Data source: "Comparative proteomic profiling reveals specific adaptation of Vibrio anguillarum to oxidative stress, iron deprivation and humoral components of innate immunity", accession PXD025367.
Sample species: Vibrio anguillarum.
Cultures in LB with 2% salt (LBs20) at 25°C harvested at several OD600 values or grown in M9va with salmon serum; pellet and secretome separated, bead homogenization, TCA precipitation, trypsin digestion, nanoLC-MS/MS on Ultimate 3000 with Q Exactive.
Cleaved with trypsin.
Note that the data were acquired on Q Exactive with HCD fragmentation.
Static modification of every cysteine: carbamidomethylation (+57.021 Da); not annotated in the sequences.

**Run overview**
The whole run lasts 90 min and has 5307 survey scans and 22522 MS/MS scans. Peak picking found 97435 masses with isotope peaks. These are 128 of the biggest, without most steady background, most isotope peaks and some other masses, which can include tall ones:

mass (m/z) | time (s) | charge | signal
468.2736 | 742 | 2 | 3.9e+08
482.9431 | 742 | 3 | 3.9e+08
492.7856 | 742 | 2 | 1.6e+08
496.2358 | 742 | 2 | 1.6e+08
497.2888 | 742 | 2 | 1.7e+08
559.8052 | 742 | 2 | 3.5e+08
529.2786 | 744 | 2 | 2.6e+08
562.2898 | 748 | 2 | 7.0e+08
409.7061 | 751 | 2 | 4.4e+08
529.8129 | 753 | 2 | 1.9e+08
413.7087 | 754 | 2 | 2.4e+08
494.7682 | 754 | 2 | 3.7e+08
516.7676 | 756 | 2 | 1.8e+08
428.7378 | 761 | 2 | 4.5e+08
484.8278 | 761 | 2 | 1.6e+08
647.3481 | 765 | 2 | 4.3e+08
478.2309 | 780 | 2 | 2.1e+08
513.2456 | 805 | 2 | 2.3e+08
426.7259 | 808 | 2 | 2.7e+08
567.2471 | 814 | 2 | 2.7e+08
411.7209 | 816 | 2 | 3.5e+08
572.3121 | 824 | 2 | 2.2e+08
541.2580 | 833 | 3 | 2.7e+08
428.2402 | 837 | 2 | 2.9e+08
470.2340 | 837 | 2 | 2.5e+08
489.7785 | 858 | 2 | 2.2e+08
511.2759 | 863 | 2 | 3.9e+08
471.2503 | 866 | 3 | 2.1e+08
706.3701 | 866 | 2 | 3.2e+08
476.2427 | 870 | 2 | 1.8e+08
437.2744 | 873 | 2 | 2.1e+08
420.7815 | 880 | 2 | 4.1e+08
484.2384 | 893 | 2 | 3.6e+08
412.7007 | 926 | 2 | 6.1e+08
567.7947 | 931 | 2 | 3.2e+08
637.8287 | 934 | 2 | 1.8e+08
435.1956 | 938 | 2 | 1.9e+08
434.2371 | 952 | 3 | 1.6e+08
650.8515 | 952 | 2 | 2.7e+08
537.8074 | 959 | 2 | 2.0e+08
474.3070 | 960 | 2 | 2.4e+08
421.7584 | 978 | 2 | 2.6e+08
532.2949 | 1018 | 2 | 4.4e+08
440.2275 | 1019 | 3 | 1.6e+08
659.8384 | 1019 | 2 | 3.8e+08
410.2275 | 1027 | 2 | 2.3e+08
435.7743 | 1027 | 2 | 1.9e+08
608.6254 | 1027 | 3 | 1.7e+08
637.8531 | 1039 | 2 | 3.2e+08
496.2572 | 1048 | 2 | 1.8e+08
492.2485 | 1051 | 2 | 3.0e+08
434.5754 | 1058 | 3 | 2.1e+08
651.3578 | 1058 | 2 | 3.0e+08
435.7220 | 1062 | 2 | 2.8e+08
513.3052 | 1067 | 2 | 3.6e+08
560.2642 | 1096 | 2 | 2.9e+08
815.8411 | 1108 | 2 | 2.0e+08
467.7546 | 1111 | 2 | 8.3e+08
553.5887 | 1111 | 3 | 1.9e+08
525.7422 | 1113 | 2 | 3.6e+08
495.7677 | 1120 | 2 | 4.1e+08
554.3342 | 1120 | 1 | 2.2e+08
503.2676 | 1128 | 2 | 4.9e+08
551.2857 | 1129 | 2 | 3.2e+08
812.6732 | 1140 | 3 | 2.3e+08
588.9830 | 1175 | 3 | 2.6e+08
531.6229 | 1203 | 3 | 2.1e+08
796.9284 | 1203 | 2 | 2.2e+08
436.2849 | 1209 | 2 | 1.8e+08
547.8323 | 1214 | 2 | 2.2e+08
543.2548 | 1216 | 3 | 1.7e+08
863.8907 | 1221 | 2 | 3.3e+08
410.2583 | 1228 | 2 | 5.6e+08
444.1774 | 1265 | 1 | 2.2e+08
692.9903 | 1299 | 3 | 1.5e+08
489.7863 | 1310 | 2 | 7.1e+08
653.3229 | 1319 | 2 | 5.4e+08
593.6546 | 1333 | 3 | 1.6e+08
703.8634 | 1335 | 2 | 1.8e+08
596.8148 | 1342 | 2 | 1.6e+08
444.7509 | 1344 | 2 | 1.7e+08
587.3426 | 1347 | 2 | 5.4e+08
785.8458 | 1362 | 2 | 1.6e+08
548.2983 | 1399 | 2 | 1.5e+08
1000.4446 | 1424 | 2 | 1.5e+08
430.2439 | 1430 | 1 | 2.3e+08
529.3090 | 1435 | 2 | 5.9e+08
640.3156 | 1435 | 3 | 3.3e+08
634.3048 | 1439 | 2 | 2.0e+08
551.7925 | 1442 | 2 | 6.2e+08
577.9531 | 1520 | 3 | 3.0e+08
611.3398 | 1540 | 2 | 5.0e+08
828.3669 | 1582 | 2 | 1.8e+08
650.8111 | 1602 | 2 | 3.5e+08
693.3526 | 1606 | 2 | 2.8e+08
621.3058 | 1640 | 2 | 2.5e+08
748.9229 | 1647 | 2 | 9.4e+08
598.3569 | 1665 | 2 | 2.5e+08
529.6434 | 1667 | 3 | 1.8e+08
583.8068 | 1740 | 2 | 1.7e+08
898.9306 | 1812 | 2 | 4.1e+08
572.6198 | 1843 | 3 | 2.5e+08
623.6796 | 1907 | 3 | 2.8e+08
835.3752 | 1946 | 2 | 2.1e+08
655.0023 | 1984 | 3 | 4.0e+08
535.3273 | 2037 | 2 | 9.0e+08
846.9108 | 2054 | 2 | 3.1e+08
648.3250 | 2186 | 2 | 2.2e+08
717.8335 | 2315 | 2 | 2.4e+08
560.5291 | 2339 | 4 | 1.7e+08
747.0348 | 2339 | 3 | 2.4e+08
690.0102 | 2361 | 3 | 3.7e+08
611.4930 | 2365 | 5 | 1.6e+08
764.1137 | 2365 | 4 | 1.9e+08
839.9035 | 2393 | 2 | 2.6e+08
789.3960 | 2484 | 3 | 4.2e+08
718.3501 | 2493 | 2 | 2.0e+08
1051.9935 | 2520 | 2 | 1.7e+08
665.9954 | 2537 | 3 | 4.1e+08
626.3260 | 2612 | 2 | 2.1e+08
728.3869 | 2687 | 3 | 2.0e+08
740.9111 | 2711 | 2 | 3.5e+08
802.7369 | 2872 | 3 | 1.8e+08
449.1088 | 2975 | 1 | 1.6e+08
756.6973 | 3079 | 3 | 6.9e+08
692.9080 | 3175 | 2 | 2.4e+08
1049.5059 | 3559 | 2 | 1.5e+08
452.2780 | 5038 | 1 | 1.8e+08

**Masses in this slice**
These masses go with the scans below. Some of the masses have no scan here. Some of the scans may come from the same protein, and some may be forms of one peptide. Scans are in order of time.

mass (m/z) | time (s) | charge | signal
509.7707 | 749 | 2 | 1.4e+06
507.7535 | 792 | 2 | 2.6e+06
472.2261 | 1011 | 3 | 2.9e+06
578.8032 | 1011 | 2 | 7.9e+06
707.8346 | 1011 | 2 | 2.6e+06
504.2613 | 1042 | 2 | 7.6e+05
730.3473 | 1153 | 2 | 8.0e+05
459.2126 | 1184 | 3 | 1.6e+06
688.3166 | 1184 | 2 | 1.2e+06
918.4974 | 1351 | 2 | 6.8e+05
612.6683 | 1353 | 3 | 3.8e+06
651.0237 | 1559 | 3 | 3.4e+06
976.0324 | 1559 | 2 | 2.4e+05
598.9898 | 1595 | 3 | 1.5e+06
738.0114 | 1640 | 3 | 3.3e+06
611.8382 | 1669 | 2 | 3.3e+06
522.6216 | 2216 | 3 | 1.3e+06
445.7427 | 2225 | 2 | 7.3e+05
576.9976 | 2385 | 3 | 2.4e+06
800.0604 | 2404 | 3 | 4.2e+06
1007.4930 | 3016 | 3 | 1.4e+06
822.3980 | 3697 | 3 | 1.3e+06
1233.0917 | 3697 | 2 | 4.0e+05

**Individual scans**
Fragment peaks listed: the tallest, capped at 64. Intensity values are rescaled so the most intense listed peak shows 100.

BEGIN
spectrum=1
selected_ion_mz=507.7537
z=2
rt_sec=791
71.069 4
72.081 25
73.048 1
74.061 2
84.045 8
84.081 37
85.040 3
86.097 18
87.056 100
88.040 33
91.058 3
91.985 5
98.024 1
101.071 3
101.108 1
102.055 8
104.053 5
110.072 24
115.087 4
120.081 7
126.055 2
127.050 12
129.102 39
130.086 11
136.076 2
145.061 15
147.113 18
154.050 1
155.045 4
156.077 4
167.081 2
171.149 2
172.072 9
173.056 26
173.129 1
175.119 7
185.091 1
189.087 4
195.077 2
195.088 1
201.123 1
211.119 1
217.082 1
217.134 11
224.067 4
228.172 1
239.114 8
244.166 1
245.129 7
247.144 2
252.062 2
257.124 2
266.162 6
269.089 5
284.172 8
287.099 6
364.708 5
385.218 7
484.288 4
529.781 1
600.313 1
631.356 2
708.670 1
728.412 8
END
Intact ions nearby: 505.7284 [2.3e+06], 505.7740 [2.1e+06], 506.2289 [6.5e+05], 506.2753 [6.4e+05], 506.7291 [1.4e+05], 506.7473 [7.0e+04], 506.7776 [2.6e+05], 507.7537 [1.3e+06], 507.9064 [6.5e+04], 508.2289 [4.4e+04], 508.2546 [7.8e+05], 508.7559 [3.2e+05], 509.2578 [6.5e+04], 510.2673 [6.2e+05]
Candidates:
- DGNPFVTHK | 99%
From: Phosphoenolpyruvate carboxylase (ppc, A0A289GG63)
Ions assigned:
72.081 immonium V
74.061 immonium T
84.081 immonium K-NH3
87.056 immonium N
88.040 a1
101.108 immonium K
110.072 immonium H
120.081 immonium F
129.102 y1-H2O
130.086 y1-NH3
145.061 a2
147.113 y1
155.045 b2-H2O
173.056 b2
266.162 y2-H2O
269.089 b3-H2O
284.172 y2
287.099 b3
364.708 y6++
385.218 y3
484.288 y4
631.356 y5
728.412 y6

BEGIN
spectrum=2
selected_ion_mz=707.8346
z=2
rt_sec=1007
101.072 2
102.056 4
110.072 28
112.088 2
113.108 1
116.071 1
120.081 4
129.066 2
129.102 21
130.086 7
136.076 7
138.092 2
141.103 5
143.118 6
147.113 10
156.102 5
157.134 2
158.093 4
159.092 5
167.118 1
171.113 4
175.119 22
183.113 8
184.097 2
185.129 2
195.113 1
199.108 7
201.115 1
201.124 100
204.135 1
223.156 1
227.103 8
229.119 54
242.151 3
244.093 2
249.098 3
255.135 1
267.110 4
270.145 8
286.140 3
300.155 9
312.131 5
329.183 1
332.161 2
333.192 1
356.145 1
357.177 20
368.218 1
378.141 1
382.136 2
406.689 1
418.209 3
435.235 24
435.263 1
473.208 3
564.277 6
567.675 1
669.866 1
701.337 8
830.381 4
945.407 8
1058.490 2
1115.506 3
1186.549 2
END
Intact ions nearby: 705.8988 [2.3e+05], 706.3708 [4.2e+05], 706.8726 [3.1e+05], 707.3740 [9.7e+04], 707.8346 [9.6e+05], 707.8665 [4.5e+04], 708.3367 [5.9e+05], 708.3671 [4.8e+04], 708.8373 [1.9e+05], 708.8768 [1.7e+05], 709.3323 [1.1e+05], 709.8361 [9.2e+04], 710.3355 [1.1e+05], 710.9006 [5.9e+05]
Candidates:
- DLAGIDEHEPYR | 99%
From: Phosphoenolpyruvate carboxylase (ppc, A0A289GG63)
Ions assigned:
101.072 internal AG-CO
102.056 immonium E
110.072 immonium H
112.088 immonium R-NH3
129.066 internal AG
136.076 immonium Y
143.118 internal GI-CO
157.134 internal LA-CO
158.093 y1-NH3
171.113 internal GI
175.119 y1
185.129 internal LA
199.108 internal EP-CO
201.124 a2
227.103 internal EP
229.119 b2
242.151 internal LAG
249.098 internal EH-H2O
267.110 internal EH
286.140 internal GID
300.155 b3
329.183 a4
357.177 b4
382.136 internal DEH
406.689 y6-H2O++
418.209 y3-NH3
435.235 y3
473.208 y7++
564.277 y4
701.337 y5
830.381 y6
945.407 y7
1058.490 y8
1115.506 y9
1186.549 y10

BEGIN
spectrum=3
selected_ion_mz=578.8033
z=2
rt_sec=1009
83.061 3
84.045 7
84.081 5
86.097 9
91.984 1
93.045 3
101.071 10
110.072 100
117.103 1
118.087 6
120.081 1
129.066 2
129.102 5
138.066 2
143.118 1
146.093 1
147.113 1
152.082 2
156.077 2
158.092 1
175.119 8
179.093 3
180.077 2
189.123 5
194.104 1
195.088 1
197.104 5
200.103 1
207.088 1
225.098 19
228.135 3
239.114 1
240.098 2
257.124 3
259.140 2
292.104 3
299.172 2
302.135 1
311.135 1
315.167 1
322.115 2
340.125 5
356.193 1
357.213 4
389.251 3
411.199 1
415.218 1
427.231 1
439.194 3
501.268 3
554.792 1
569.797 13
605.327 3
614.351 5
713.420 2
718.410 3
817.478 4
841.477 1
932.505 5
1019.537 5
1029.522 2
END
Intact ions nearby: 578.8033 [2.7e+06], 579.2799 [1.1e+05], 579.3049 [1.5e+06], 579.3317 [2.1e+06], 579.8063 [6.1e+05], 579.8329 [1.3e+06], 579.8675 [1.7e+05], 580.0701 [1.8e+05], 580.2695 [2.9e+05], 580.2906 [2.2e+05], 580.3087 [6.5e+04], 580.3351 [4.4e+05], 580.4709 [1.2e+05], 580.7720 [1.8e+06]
Candidates:
- HSDVISELTR | 99%
From: Phosphoenolpyruvate carboxylase (ppc, A0A289GG63)
Ions assigned:
84.045 immonium E-H2O
86.097 immonium L/I
110.072 immonium H
158.092 y1-NH3
175.119 y1
197.104 a2
207.088 b2-H2O
225.098 b2
259.140 y2-NH3
302.135 internal SDV
322.115 b3-H2O
340.125 b3
389.251 y3
411.199 a4
415.218 internal SDVI
439.194 b4
501.268 y4-NH3
569.797 prec-H2O++
605.327 y5
718.410 y6
817.478 y7
932.505 y8
1019.537 y9

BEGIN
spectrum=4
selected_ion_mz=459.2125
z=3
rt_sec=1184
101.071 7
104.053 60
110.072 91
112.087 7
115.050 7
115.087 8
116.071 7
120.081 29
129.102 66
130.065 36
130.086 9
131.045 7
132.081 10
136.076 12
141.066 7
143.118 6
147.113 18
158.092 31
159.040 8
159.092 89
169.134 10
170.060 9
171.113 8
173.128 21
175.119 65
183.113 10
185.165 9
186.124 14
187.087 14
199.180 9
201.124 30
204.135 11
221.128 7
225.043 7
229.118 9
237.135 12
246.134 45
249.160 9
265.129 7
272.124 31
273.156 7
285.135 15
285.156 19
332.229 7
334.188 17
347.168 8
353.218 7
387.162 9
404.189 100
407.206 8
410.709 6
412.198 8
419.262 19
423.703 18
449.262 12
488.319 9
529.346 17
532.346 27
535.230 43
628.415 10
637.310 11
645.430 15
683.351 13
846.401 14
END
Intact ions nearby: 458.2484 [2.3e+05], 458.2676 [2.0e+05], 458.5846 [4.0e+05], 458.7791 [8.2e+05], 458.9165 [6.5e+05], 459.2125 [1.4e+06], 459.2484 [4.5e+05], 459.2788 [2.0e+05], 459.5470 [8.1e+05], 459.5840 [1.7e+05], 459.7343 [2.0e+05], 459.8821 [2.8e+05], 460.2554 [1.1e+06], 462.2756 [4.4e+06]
Candidates:
- PVHFSSWMGGDR | 85%
From: Phosphoenolpyruvate carboxylase (ppc, A0A289GG63)
Ions assigned:
104.053 immonium M
110.072 immonium H
112.087 immonium R-NH3
115.050 internal GG
120.081 immonium F
158.092 y1-NH3
159.092 immonium W
169.134 a2
175.119 y1
237.135 internal VH
285.135 internal HF
334.188 b3
347.168 y3
387.162 y4-NH3
404.189 y4
412.198 b7-H2O++
535.230 y5
637.310 b6-H2O

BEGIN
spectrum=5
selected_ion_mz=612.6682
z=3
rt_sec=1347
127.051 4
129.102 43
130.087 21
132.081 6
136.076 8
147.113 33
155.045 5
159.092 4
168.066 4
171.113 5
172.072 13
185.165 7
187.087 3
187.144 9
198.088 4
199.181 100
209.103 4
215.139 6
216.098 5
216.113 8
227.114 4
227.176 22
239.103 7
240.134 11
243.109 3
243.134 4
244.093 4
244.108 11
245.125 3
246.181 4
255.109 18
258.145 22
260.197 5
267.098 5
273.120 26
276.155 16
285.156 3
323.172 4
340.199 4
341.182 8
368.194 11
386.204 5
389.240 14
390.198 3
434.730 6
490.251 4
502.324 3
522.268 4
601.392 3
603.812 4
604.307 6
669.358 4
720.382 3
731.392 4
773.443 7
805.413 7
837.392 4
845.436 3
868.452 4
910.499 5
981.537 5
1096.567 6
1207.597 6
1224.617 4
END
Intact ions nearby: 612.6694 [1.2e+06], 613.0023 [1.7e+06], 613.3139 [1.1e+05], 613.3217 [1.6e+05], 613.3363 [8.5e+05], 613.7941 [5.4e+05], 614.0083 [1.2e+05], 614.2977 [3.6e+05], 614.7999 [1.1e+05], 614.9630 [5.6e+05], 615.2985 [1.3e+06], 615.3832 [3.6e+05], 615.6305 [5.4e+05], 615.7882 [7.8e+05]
Candidates:
- LLGNTIQDAHGDVILEK | 99%
From: Phosphoenolpyruvate carboxylase (ppc, A0A289GG63)
Ions assigned:
129.102 y1-H2O
130.087 y1-NH3
147.113 y1
171.113 internal LG
172.072 internal GN
187.144 internal TI-CO
198.088 internal NT-H2O
199.181 a2
209.103 internal AH
215.139 internal TI
216.098 internal NT
227.176 b2
243.134 internal LE
244.093 internal QD
255.109 internal GNT-H2O
258.145 y2-H2O
273.120 internal GNT
276.155 y2
285.156 internal LGN
386.204 internal LGNT
389.240 y3
502.324 y4
601.392 y5
603.812 y11-H2O++
604.307 y11-NH3++
669.358 y12++
773.443 y7
805.413 y15++
910.499 y8
981.537 y9
1096.567 y10
1207.597 y11-NH3
1224.617 y11

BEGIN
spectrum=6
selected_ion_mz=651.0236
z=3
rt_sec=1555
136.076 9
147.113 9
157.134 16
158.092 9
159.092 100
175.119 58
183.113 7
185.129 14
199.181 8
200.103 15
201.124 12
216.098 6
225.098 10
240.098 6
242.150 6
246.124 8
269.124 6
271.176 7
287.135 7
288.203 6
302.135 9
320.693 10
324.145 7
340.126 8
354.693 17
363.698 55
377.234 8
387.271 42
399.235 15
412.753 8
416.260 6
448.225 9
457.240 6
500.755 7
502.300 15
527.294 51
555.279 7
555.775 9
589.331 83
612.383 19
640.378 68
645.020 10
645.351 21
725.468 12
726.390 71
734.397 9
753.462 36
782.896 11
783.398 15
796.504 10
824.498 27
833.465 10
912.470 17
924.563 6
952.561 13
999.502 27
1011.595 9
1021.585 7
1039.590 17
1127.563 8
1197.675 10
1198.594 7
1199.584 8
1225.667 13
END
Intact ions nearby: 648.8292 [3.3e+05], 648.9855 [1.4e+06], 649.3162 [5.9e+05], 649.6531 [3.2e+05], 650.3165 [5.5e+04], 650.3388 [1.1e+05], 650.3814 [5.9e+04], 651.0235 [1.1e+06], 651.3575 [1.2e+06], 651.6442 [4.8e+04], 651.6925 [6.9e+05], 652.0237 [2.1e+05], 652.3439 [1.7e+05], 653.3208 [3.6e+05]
Candidates:
- RLEQLIAQSWHSDVIR | 99%
From: Phosphoenolpyruvate carboxylase (ppc, A0A289GG63)
Ions assigned:
157.134 internal IA-CO
158.092 y1-NH3
159.092 immonium W
175.119 y1
185.129 internal IA
200.103 internal AQ
216.098 internal QS
225.098 internal HS
242.150 internal QL
269.124 internal AQS-H2O
271.176 y2-NH3
287.135 internal AQS
288.203 y2
302.135 internal SDV
320.693 b5++
324.145 internal WH
340.126 internal HSD
354.693 y6-H2O++
363.698 y6++
377.234 b6++
387.271 y3
399.235 b3
412.753 b7++
448.225 y7-NH3++
502.300 y4
527.294 b4
555.279 y9-H2O++
555.775 y9-NH3++
589.331 y5
612.383 a5
640.378 b5
645.020 prec-H2O+++
645.351 prec-NH3+++
725.468 a6
726.390 y6
753.462 b6
782.896 b13++
783.398 b13++ 13C
796.504 a7
824.498 b7
912.470 y7
924.563 a8
952.561 b8
999.502 y8
1011.595 a9
1021.585 b9-H2O
1039.590 b9
1127.563 y9
1197.675 a10
1198.594 y10
1225.667 b10

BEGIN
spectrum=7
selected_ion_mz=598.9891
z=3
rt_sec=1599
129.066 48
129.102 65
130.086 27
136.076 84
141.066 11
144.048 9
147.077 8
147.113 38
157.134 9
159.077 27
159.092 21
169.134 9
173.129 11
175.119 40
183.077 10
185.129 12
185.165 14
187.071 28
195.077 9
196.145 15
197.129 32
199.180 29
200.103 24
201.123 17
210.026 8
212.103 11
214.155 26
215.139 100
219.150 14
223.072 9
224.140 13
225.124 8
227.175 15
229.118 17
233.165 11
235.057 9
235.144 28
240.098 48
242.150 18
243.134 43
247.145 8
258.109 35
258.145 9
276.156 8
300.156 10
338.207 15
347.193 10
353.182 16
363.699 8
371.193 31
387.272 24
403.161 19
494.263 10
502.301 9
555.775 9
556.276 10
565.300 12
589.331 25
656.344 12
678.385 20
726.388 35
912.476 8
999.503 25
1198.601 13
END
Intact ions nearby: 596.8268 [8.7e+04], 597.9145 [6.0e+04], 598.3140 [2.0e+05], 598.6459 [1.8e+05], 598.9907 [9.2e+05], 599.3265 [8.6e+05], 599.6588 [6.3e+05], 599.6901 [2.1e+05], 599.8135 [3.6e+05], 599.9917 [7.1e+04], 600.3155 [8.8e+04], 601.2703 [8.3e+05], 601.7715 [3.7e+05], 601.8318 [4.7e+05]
Against scan 6, the neutral mass is about 156.10 Da lighter. Shared peaks include scan 6's y3, y4, y5, y6, y6++, y7, y8 and y10. Moved by the same mass: that scan's b3 to 243.134 (b2 here), b4 to 371.193 (b3 here).
Candidates:
- LEQLIAQSWHSDVIR | 99%
From: Phosphoenolpyruvate carboxylase (ppc, A0A289GG63)
Ions assigned:
159.092 immonium W
175.119 y1
215.139 a2
225.124 b2-H2O
243.134 b2
353.182 b3-H2O
363.699 y6++
371.193 b3
387.272 y3
502.301 y4
555.775 y9-NH3++
556.276 y9-NH3++ 13C
589.331 y5
656.344 y11++
726.388 y6
912.476 y7
999.503 y8
1198.601 y10

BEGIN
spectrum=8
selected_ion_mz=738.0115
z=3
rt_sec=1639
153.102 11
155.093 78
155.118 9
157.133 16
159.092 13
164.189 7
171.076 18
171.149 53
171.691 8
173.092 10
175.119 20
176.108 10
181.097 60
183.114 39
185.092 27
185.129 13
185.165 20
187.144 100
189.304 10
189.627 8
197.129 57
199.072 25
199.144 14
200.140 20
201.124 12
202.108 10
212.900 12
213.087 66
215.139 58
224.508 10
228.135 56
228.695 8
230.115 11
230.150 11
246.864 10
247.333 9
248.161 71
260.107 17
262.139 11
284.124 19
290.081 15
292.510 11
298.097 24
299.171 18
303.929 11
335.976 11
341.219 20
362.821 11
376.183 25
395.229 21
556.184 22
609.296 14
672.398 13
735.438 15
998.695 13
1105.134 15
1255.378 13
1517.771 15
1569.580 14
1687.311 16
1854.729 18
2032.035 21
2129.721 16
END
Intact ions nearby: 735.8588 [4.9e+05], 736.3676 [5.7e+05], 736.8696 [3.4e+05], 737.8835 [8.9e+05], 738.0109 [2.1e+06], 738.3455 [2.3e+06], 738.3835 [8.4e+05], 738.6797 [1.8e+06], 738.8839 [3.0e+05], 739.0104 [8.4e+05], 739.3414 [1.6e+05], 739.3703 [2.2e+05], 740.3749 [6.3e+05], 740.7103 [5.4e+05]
Candidates:
- HCEEHVCEPDAINLLFTK | 65%
From: Phosphoenolpyruvate carboxylase (ppc, A0A289GG63), if the peptide is right
Ions assigned:
230.150 y2-H2O
248.161 y2
298.097 b2
395.229 y3
556.184 b4
735.438 y6

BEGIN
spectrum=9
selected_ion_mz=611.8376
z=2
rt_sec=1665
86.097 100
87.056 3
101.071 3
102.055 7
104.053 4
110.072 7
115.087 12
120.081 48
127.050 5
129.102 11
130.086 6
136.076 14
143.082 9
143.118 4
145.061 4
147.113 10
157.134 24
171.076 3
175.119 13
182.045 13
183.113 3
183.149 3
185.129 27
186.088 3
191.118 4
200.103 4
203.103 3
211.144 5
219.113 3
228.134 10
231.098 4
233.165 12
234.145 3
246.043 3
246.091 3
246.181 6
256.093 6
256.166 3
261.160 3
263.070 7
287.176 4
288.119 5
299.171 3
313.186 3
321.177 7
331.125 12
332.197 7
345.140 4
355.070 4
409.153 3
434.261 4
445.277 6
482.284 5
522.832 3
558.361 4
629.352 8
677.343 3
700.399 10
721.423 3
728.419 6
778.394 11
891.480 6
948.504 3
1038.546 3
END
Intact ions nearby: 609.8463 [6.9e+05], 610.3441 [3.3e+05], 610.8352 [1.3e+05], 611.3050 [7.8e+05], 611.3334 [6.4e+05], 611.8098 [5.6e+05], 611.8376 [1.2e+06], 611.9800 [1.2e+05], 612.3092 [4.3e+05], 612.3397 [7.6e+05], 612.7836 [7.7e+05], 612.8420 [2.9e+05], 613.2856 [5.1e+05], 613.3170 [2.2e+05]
Candidates:
- IAFLTNELSSK | 99%
From: Phosphoenolpyruvate carboxylase (ppc, A0A289GG63)
Ions assigned:
86.097 immonium L/I
87.056 immonium N
102.055 immonium E
120.081 immonium F
129.102 y1-H2O
130.086 y1-NH3
147.113 y1
157.134 a2
185.129 b2
191.118 internal AF-CO
219.113 internal AF
233.165 internal FL-CO
234.145 y2
261.160 internal FL
321.177 y3
332.197 b3
345.140 internal TNE
434.261 y4
445.277 b4
677.343 y6
778.394 y7
891.480 y8
1038.546 y9

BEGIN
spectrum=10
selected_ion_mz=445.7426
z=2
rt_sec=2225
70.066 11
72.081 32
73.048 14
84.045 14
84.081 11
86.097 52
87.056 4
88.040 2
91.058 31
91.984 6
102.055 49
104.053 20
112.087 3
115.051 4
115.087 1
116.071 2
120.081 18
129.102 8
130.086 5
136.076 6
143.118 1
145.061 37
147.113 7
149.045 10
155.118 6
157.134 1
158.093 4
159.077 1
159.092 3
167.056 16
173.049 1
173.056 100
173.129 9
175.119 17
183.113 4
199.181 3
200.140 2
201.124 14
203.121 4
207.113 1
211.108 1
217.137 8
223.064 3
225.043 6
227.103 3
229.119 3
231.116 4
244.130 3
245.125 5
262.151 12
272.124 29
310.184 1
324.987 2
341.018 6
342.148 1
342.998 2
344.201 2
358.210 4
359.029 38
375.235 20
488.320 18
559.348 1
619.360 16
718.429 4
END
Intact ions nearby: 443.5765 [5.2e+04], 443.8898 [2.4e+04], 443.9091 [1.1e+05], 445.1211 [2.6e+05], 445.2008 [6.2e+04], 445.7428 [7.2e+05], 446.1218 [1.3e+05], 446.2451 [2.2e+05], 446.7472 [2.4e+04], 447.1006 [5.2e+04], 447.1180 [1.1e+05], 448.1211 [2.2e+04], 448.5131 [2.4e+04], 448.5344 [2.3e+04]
Candidates:
- [+43.0058]-EVMLLSR | 90%
From: Phosphoenolpyruvate carboxylase (ppc, A0A289GG63)
Ions assigned:
72.081 immonium V
84.045 immonium E-H2O
86.097 immonium L/I
102.055 immonium E
104.053 immonium M
112.087 immonium R-NH3
145.061 a1
158.093 y1-NH3
173.056 b1
173.129 internal LS-CO
175.119 y1
183.113 internal LS-H2O
201.124 internal LS
203.121 internal VM-CO
231.116 internal VM
244.130 a2
245.125 y2-NH3
262.151 y2
272.124 b2
310.184 y5++
344.201 internal VML
358.210 y3-NH3
375.235 y3
488.320 y4
619.360 y5
718.429 y6

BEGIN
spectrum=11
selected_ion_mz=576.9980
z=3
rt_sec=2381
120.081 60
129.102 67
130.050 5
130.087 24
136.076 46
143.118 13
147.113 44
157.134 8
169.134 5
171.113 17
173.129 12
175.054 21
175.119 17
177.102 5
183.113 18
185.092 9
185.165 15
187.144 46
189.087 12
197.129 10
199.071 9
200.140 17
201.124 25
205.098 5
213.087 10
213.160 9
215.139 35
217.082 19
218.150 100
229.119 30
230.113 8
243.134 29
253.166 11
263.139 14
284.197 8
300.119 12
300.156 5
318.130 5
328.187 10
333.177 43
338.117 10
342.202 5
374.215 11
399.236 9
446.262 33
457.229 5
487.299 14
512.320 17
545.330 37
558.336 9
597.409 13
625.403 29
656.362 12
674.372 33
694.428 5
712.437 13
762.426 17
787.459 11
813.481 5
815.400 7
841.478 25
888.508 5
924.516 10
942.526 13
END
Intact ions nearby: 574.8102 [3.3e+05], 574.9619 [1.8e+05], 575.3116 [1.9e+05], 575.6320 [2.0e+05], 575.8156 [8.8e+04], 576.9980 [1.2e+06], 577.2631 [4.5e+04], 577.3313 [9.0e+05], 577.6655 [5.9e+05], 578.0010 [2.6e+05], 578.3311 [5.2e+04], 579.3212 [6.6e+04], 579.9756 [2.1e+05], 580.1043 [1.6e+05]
Candidates:
- LRELLSETLEVLDAK | 99%
From: Phosphoenolpyruvate carboxylase (ppc, A0A289GG63)
Ions assigned:
129.102 y1-H2O
130.087 y1-NH3
147.113 y1
185.165 internal VL-CO
187.144 internal TL-CO
189.087 internal SE-CO
197.129 internal TL-H2O
199.071 internal SE-H2O
200.140 y2-H2O
201.124 y2-NH3
213.160 internal VL
215.139 internal TL
217.082 internal SE
218.150 y2
229.119 internal EV
243.134 internal EL
253.166 b2-NH3
300.119 internal SET-H2O
300.156 internal LDA
318.130 internal SET
328.187 internal VLD
333.177 y3
342.202 internal LEV
399.236 b3
446.262 y4
457.229 internal EVLD
512.320 b4
545.330 y5
597.409 a5
625.403 b5
656.362 y6-H2O
674.372 y6
694.428 b6-H2O
712.437 b6
787.459 y7
813.481 a7
841.478 b7
888.508 y8
924.516 b8-H2O
942.526 b8

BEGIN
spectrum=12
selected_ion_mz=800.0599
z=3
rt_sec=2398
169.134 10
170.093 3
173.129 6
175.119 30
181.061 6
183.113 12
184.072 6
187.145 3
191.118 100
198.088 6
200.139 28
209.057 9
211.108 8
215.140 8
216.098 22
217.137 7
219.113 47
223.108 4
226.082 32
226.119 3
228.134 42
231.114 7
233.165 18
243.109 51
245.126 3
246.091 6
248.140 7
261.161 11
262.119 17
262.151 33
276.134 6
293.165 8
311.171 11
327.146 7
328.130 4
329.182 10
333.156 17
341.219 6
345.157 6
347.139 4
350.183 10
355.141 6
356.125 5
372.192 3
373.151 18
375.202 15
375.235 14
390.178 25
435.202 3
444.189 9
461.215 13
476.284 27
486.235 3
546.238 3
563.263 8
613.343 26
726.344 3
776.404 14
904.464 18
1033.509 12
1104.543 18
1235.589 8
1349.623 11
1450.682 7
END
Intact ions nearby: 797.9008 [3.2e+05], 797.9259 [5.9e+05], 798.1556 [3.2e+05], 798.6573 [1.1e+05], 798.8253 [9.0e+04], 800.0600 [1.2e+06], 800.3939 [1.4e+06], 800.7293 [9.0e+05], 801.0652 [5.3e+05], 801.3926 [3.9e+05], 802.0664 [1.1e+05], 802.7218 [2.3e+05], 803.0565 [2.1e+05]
Candidates:
- AFNQFLNLTNMAEQYHTISR | 99%
From: Phosphoenolpyruvate carboxylase (ppc, A0A289GG63)
Ions assigned:
175.119 y1
187.145 internal LT-CO
191.118 a2
198.088 internal TN-H2O
200.139 internal LN-CO
215.140 internal LT
216.098 internal TN
219.113 b2
228.134 internal LN
233.165 internal FL-CO
243.109 internal NQ
245.126 y2-NH3
246.091 internal NM
248.140 internal QF-CO
261.161 internal FL
262.119 internal FN
262.151 y2
276.134 internal QF
311.171 internal NLT-H2O
329.182 internal NLT
333.156 b3
341.219 internal LNL
347.139 internal TNM
375.202 internal FLN
375.235 y3
390.178 internal FNQ
444.189 b4-NH3
461.215 b4
476.284 y4
613.343 y5
776.404 y6
904.464 y7
1033.509 y8
1104.543 y9
1235.589 y10
1349.623 y11
1450.682 y12

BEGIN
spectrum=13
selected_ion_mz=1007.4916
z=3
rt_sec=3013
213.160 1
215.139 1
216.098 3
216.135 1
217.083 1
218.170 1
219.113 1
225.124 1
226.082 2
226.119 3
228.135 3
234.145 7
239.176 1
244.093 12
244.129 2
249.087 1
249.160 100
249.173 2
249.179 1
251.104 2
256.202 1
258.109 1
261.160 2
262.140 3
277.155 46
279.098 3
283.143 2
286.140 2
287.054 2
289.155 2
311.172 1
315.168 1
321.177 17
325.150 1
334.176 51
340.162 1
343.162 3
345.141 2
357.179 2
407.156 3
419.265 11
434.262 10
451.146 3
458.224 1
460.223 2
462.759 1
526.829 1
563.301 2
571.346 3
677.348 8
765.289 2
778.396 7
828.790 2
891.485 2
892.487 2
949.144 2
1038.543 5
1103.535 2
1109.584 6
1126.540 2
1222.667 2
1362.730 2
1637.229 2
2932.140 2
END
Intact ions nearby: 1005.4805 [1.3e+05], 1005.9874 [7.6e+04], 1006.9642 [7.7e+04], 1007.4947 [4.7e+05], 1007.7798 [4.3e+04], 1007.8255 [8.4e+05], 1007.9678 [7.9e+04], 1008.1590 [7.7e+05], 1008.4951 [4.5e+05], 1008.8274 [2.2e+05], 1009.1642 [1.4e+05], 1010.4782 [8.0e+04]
Relative to scan 9, this peptide measures about 1797.79 Da heavier. Recurring here: scan 9's y2, y3, y4, y6, y7, y8 and y9.
Candidates:
- YLGIGDYDQWSEQDKIAFLTNELSSK | 90%
From: Phosphoenolpyruvate carboxylase (ppc, A0A289GG63)
Ions assigned:
215.139 internal LT
216.098 internal TN
216.135 y2-H2O
217.083 internal SE
219.113 internal AF
228.135 internal GIG
234.145 y2
244.093 internal DQ
244.129 internal DK
249.160 a2
251.104 internal DY-CO
258.109 internal EQ
261.160 internal FL
277.155 b2
279.098 internal DY
286.140 internal IGD
321.177 y3
334.176 b3
343.162 internal GIGD
345.141 internal SEQ
357.179 internal NEL
407.156 internal YDQ
434.262 y4
451.146 internal GDYD
458.224 internal LTNE
563.301 y5
677.348 y6
778.396 y7
891.485 y8
1038.543 y9
1109.584 y10
1222.667 y11

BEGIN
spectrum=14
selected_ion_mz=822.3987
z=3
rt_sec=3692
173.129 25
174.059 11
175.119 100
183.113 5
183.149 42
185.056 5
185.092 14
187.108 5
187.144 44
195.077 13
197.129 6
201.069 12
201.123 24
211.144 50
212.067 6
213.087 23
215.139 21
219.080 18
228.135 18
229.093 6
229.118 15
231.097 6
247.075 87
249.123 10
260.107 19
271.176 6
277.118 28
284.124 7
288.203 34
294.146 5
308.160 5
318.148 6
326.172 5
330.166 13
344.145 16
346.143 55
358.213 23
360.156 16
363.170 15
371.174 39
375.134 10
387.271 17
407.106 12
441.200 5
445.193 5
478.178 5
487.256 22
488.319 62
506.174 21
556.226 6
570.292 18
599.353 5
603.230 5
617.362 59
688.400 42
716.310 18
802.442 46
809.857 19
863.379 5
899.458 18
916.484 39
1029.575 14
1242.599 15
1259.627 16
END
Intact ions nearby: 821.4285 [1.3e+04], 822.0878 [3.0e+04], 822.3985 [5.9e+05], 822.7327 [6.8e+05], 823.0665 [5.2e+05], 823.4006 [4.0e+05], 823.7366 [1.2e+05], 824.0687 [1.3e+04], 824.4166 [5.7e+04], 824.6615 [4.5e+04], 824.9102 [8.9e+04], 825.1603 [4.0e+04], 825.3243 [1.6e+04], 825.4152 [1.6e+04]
Candidates:
- MDVCPLFETLDDLNNAETVIR | 99%
From: Phosphoenolpyruvate carboxylase (ppc, A0A289GG63)
Ions assigned:
173.129 internal TV-CO
175.119 y1
183.113 internal TV-H2O
183.149 internal PL-CO
187.144 internal TL-CO
197.129 internal TL-H2O
201.123 internal TV
211.144 internal PL
213.087 internal ET-H2O
215.139 internal TL
219.080 a2
228.135 internal LN
229.093 internal NN
229.118 internal LD
231.097 internal ET
247.075 b2
249.123 internal FE-CO
260.107 internal VC
271.176 y2-NH3
277.118 internal FE
288.203 y2
318.148 a3
330.166 internal TLD
344.145 internal LDD
346.143 b3
358.213 internal PLF
371.174 internal CPL
375.134 internal DVC
387.271 y3
445.193 internal TLDD
478.178 a4
487.256 internal PLFE
488.319 y4
506.174 b4
599.353 y5-H2O
603.230 b5
617.362 y5
688.400 y6
716.310 b6
802.442 y7
863.379 b7
899.458 y8-NH3
916.484 y8
1029.575 y9
1242.599 y11-NH3
1259.627 y11

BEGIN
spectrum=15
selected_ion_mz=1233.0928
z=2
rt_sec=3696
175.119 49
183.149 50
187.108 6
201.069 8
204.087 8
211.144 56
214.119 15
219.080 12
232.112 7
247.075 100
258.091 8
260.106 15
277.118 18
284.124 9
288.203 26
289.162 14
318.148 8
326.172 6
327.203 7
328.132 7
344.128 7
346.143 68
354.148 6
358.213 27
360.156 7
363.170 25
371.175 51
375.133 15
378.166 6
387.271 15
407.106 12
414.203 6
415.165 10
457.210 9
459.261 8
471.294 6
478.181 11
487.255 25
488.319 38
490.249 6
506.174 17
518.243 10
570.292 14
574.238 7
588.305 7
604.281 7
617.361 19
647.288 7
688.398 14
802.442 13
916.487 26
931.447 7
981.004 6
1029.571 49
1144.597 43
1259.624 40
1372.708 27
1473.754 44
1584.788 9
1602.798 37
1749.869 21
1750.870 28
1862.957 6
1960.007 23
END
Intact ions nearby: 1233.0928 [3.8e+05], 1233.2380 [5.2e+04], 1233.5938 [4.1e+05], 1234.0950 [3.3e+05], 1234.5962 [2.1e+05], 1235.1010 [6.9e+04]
Same neutral mass as scan 14, at another charge and at about the same time. Recurring here: scan 14's y3, y4, y5, y6, y7, y8, y9 and y11.
Candidates:
- MDVCPLFETLDDLNNAETVIR | 99%
From: Phosphoenolpyruvate carboxylase (ppc, A0A289GG63)
Ions assigned:
175.119 y1
183.149 internal PL-CO
211.144 internal PL
219.080 a2
232.112 internal VC-CO
247.075 b2
258.091 internal CP
260.106 internal VC
277.118 internal FE
288.203 y2
318.148 a3
328.132 b3-H2O
346.143 b3
358.213 internal PLF
360.156 internal FET-H2O
371.175 internal CPL
375.133 internal DVC
378.166 internal FET
387.271 y3
471.294 y4-NH3
478.181 a4
487.255 internal PLFE
488.319 y4
506.174 b4
518.243 internal CPLF
588.305 internal PLFET
617.361 y5
688.398 y6
802.442 y7
916.487 y8
1029.571 y9
1144.597 y10
1259.624 y11
1372.708 y12
1473.754 y13
1584.788 y14-H2O
1602.798 y14
1749.869 y15
1750.870 y15 13C
1862.957 y16
1960.007 y17

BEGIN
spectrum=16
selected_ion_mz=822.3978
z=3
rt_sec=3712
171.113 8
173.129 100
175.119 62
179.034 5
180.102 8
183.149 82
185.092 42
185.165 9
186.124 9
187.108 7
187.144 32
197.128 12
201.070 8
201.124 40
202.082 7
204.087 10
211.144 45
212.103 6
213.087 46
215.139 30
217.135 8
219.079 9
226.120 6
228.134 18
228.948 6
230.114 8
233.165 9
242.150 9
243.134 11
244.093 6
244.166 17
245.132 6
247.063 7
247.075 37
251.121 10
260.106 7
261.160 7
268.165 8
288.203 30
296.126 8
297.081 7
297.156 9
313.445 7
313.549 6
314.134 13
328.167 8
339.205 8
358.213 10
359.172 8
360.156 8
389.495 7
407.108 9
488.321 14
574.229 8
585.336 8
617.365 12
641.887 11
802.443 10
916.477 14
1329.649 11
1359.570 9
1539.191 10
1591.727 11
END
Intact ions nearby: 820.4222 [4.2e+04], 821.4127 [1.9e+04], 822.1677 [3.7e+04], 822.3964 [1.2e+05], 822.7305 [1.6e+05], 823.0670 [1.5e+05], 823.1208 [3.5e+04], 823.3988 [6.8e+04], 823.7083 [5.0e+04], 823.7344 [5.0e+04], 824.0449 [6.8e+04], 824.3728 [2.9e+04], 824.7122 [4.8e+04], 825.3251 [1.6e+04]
The same neutral mass as scan 15, at another charge and at about the same time. The peaks in common include scan 15's b2, y1, y2, y4, y5, y7 and y8.
Candidates:
- MDVCPLFETLDDLNNAETVIR | 90%
From: Phosphoenolpyruvate carboxylase (ppc, A0A289GG63)
Ions assigned:
175.119 y1
219.079 a2
247.075 b2
288.203 y2
488.321 y4
617.365 y5
802.443 y7
916.477 y8

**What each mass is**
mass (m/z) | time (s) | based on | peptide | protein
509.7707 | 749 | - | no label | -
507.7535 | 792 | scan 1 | DGNPFVTHK | ppc
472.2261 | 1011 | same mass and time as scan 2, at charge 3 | DLAGIDEHEPYR | ppc
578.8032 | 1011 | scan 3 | HSDVISELTR | ppc
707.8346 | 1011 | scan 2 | DLAGIDEHEPYR | ppc
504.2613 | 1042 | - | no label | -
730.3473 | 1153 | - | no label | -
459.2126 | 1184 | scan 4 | PVHFSSWMGGDR | ppc
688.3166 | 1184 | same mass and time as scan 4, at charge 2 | PVHFSSWMGGDR | ppc
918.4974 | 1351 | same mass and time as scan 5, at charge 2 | LLGNTIQDAHGDVILEK | ppc
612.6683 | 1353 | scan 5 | LLGNTIQDAHGDVILEK | ppc
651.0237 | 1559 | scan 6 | RLEQLIAQSWHSDVIR | ppc
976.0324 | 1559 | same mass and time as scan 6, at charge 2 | RLEQLIAQSWHSDVIR | ppc
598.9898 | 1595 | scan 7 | LEQLIAQSWHSDVIR | ppc
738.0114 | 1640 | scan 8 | HCEEHVCEPDAINLLFTK (uncertain) | ppc, if the peptide is right
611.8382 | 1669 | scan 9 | IAFLTNELSSK | ppc
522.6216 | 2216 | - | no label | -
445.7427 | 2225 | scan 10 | [+43.0058]-EVMLLSR | ppc
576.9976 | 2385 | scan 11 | LRELLSETLEVLDAK | ppc
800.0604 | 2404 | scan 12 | AFNQFLNLTNMAEQYHTISR | ppc
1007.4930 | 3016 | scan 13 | YLGIGDYDQWSEQDKIAFLTNELSSK | ppc
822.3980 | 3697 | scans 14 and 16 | MDVCPLFETLDDLNNAETVIR | ppc
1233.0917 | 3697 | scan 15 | MDVCPLFETLDDLNNAETVIR | ppc

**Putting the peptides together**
- Scans 1, 2, 3, 4, 5, 6, 7, 9, 10, 11, 12, 13, 14, 15 and 16: 13 peptides of Phosphoenolpyruvate carboxylase (ppc, A0A289GG63). These scans cover residues 18-34, 74-93, 177-192, 242-262, 266-272, 301-312, 318-332, 400-435 and 497-517 of its 877 residues. Scan 8 may belong here too.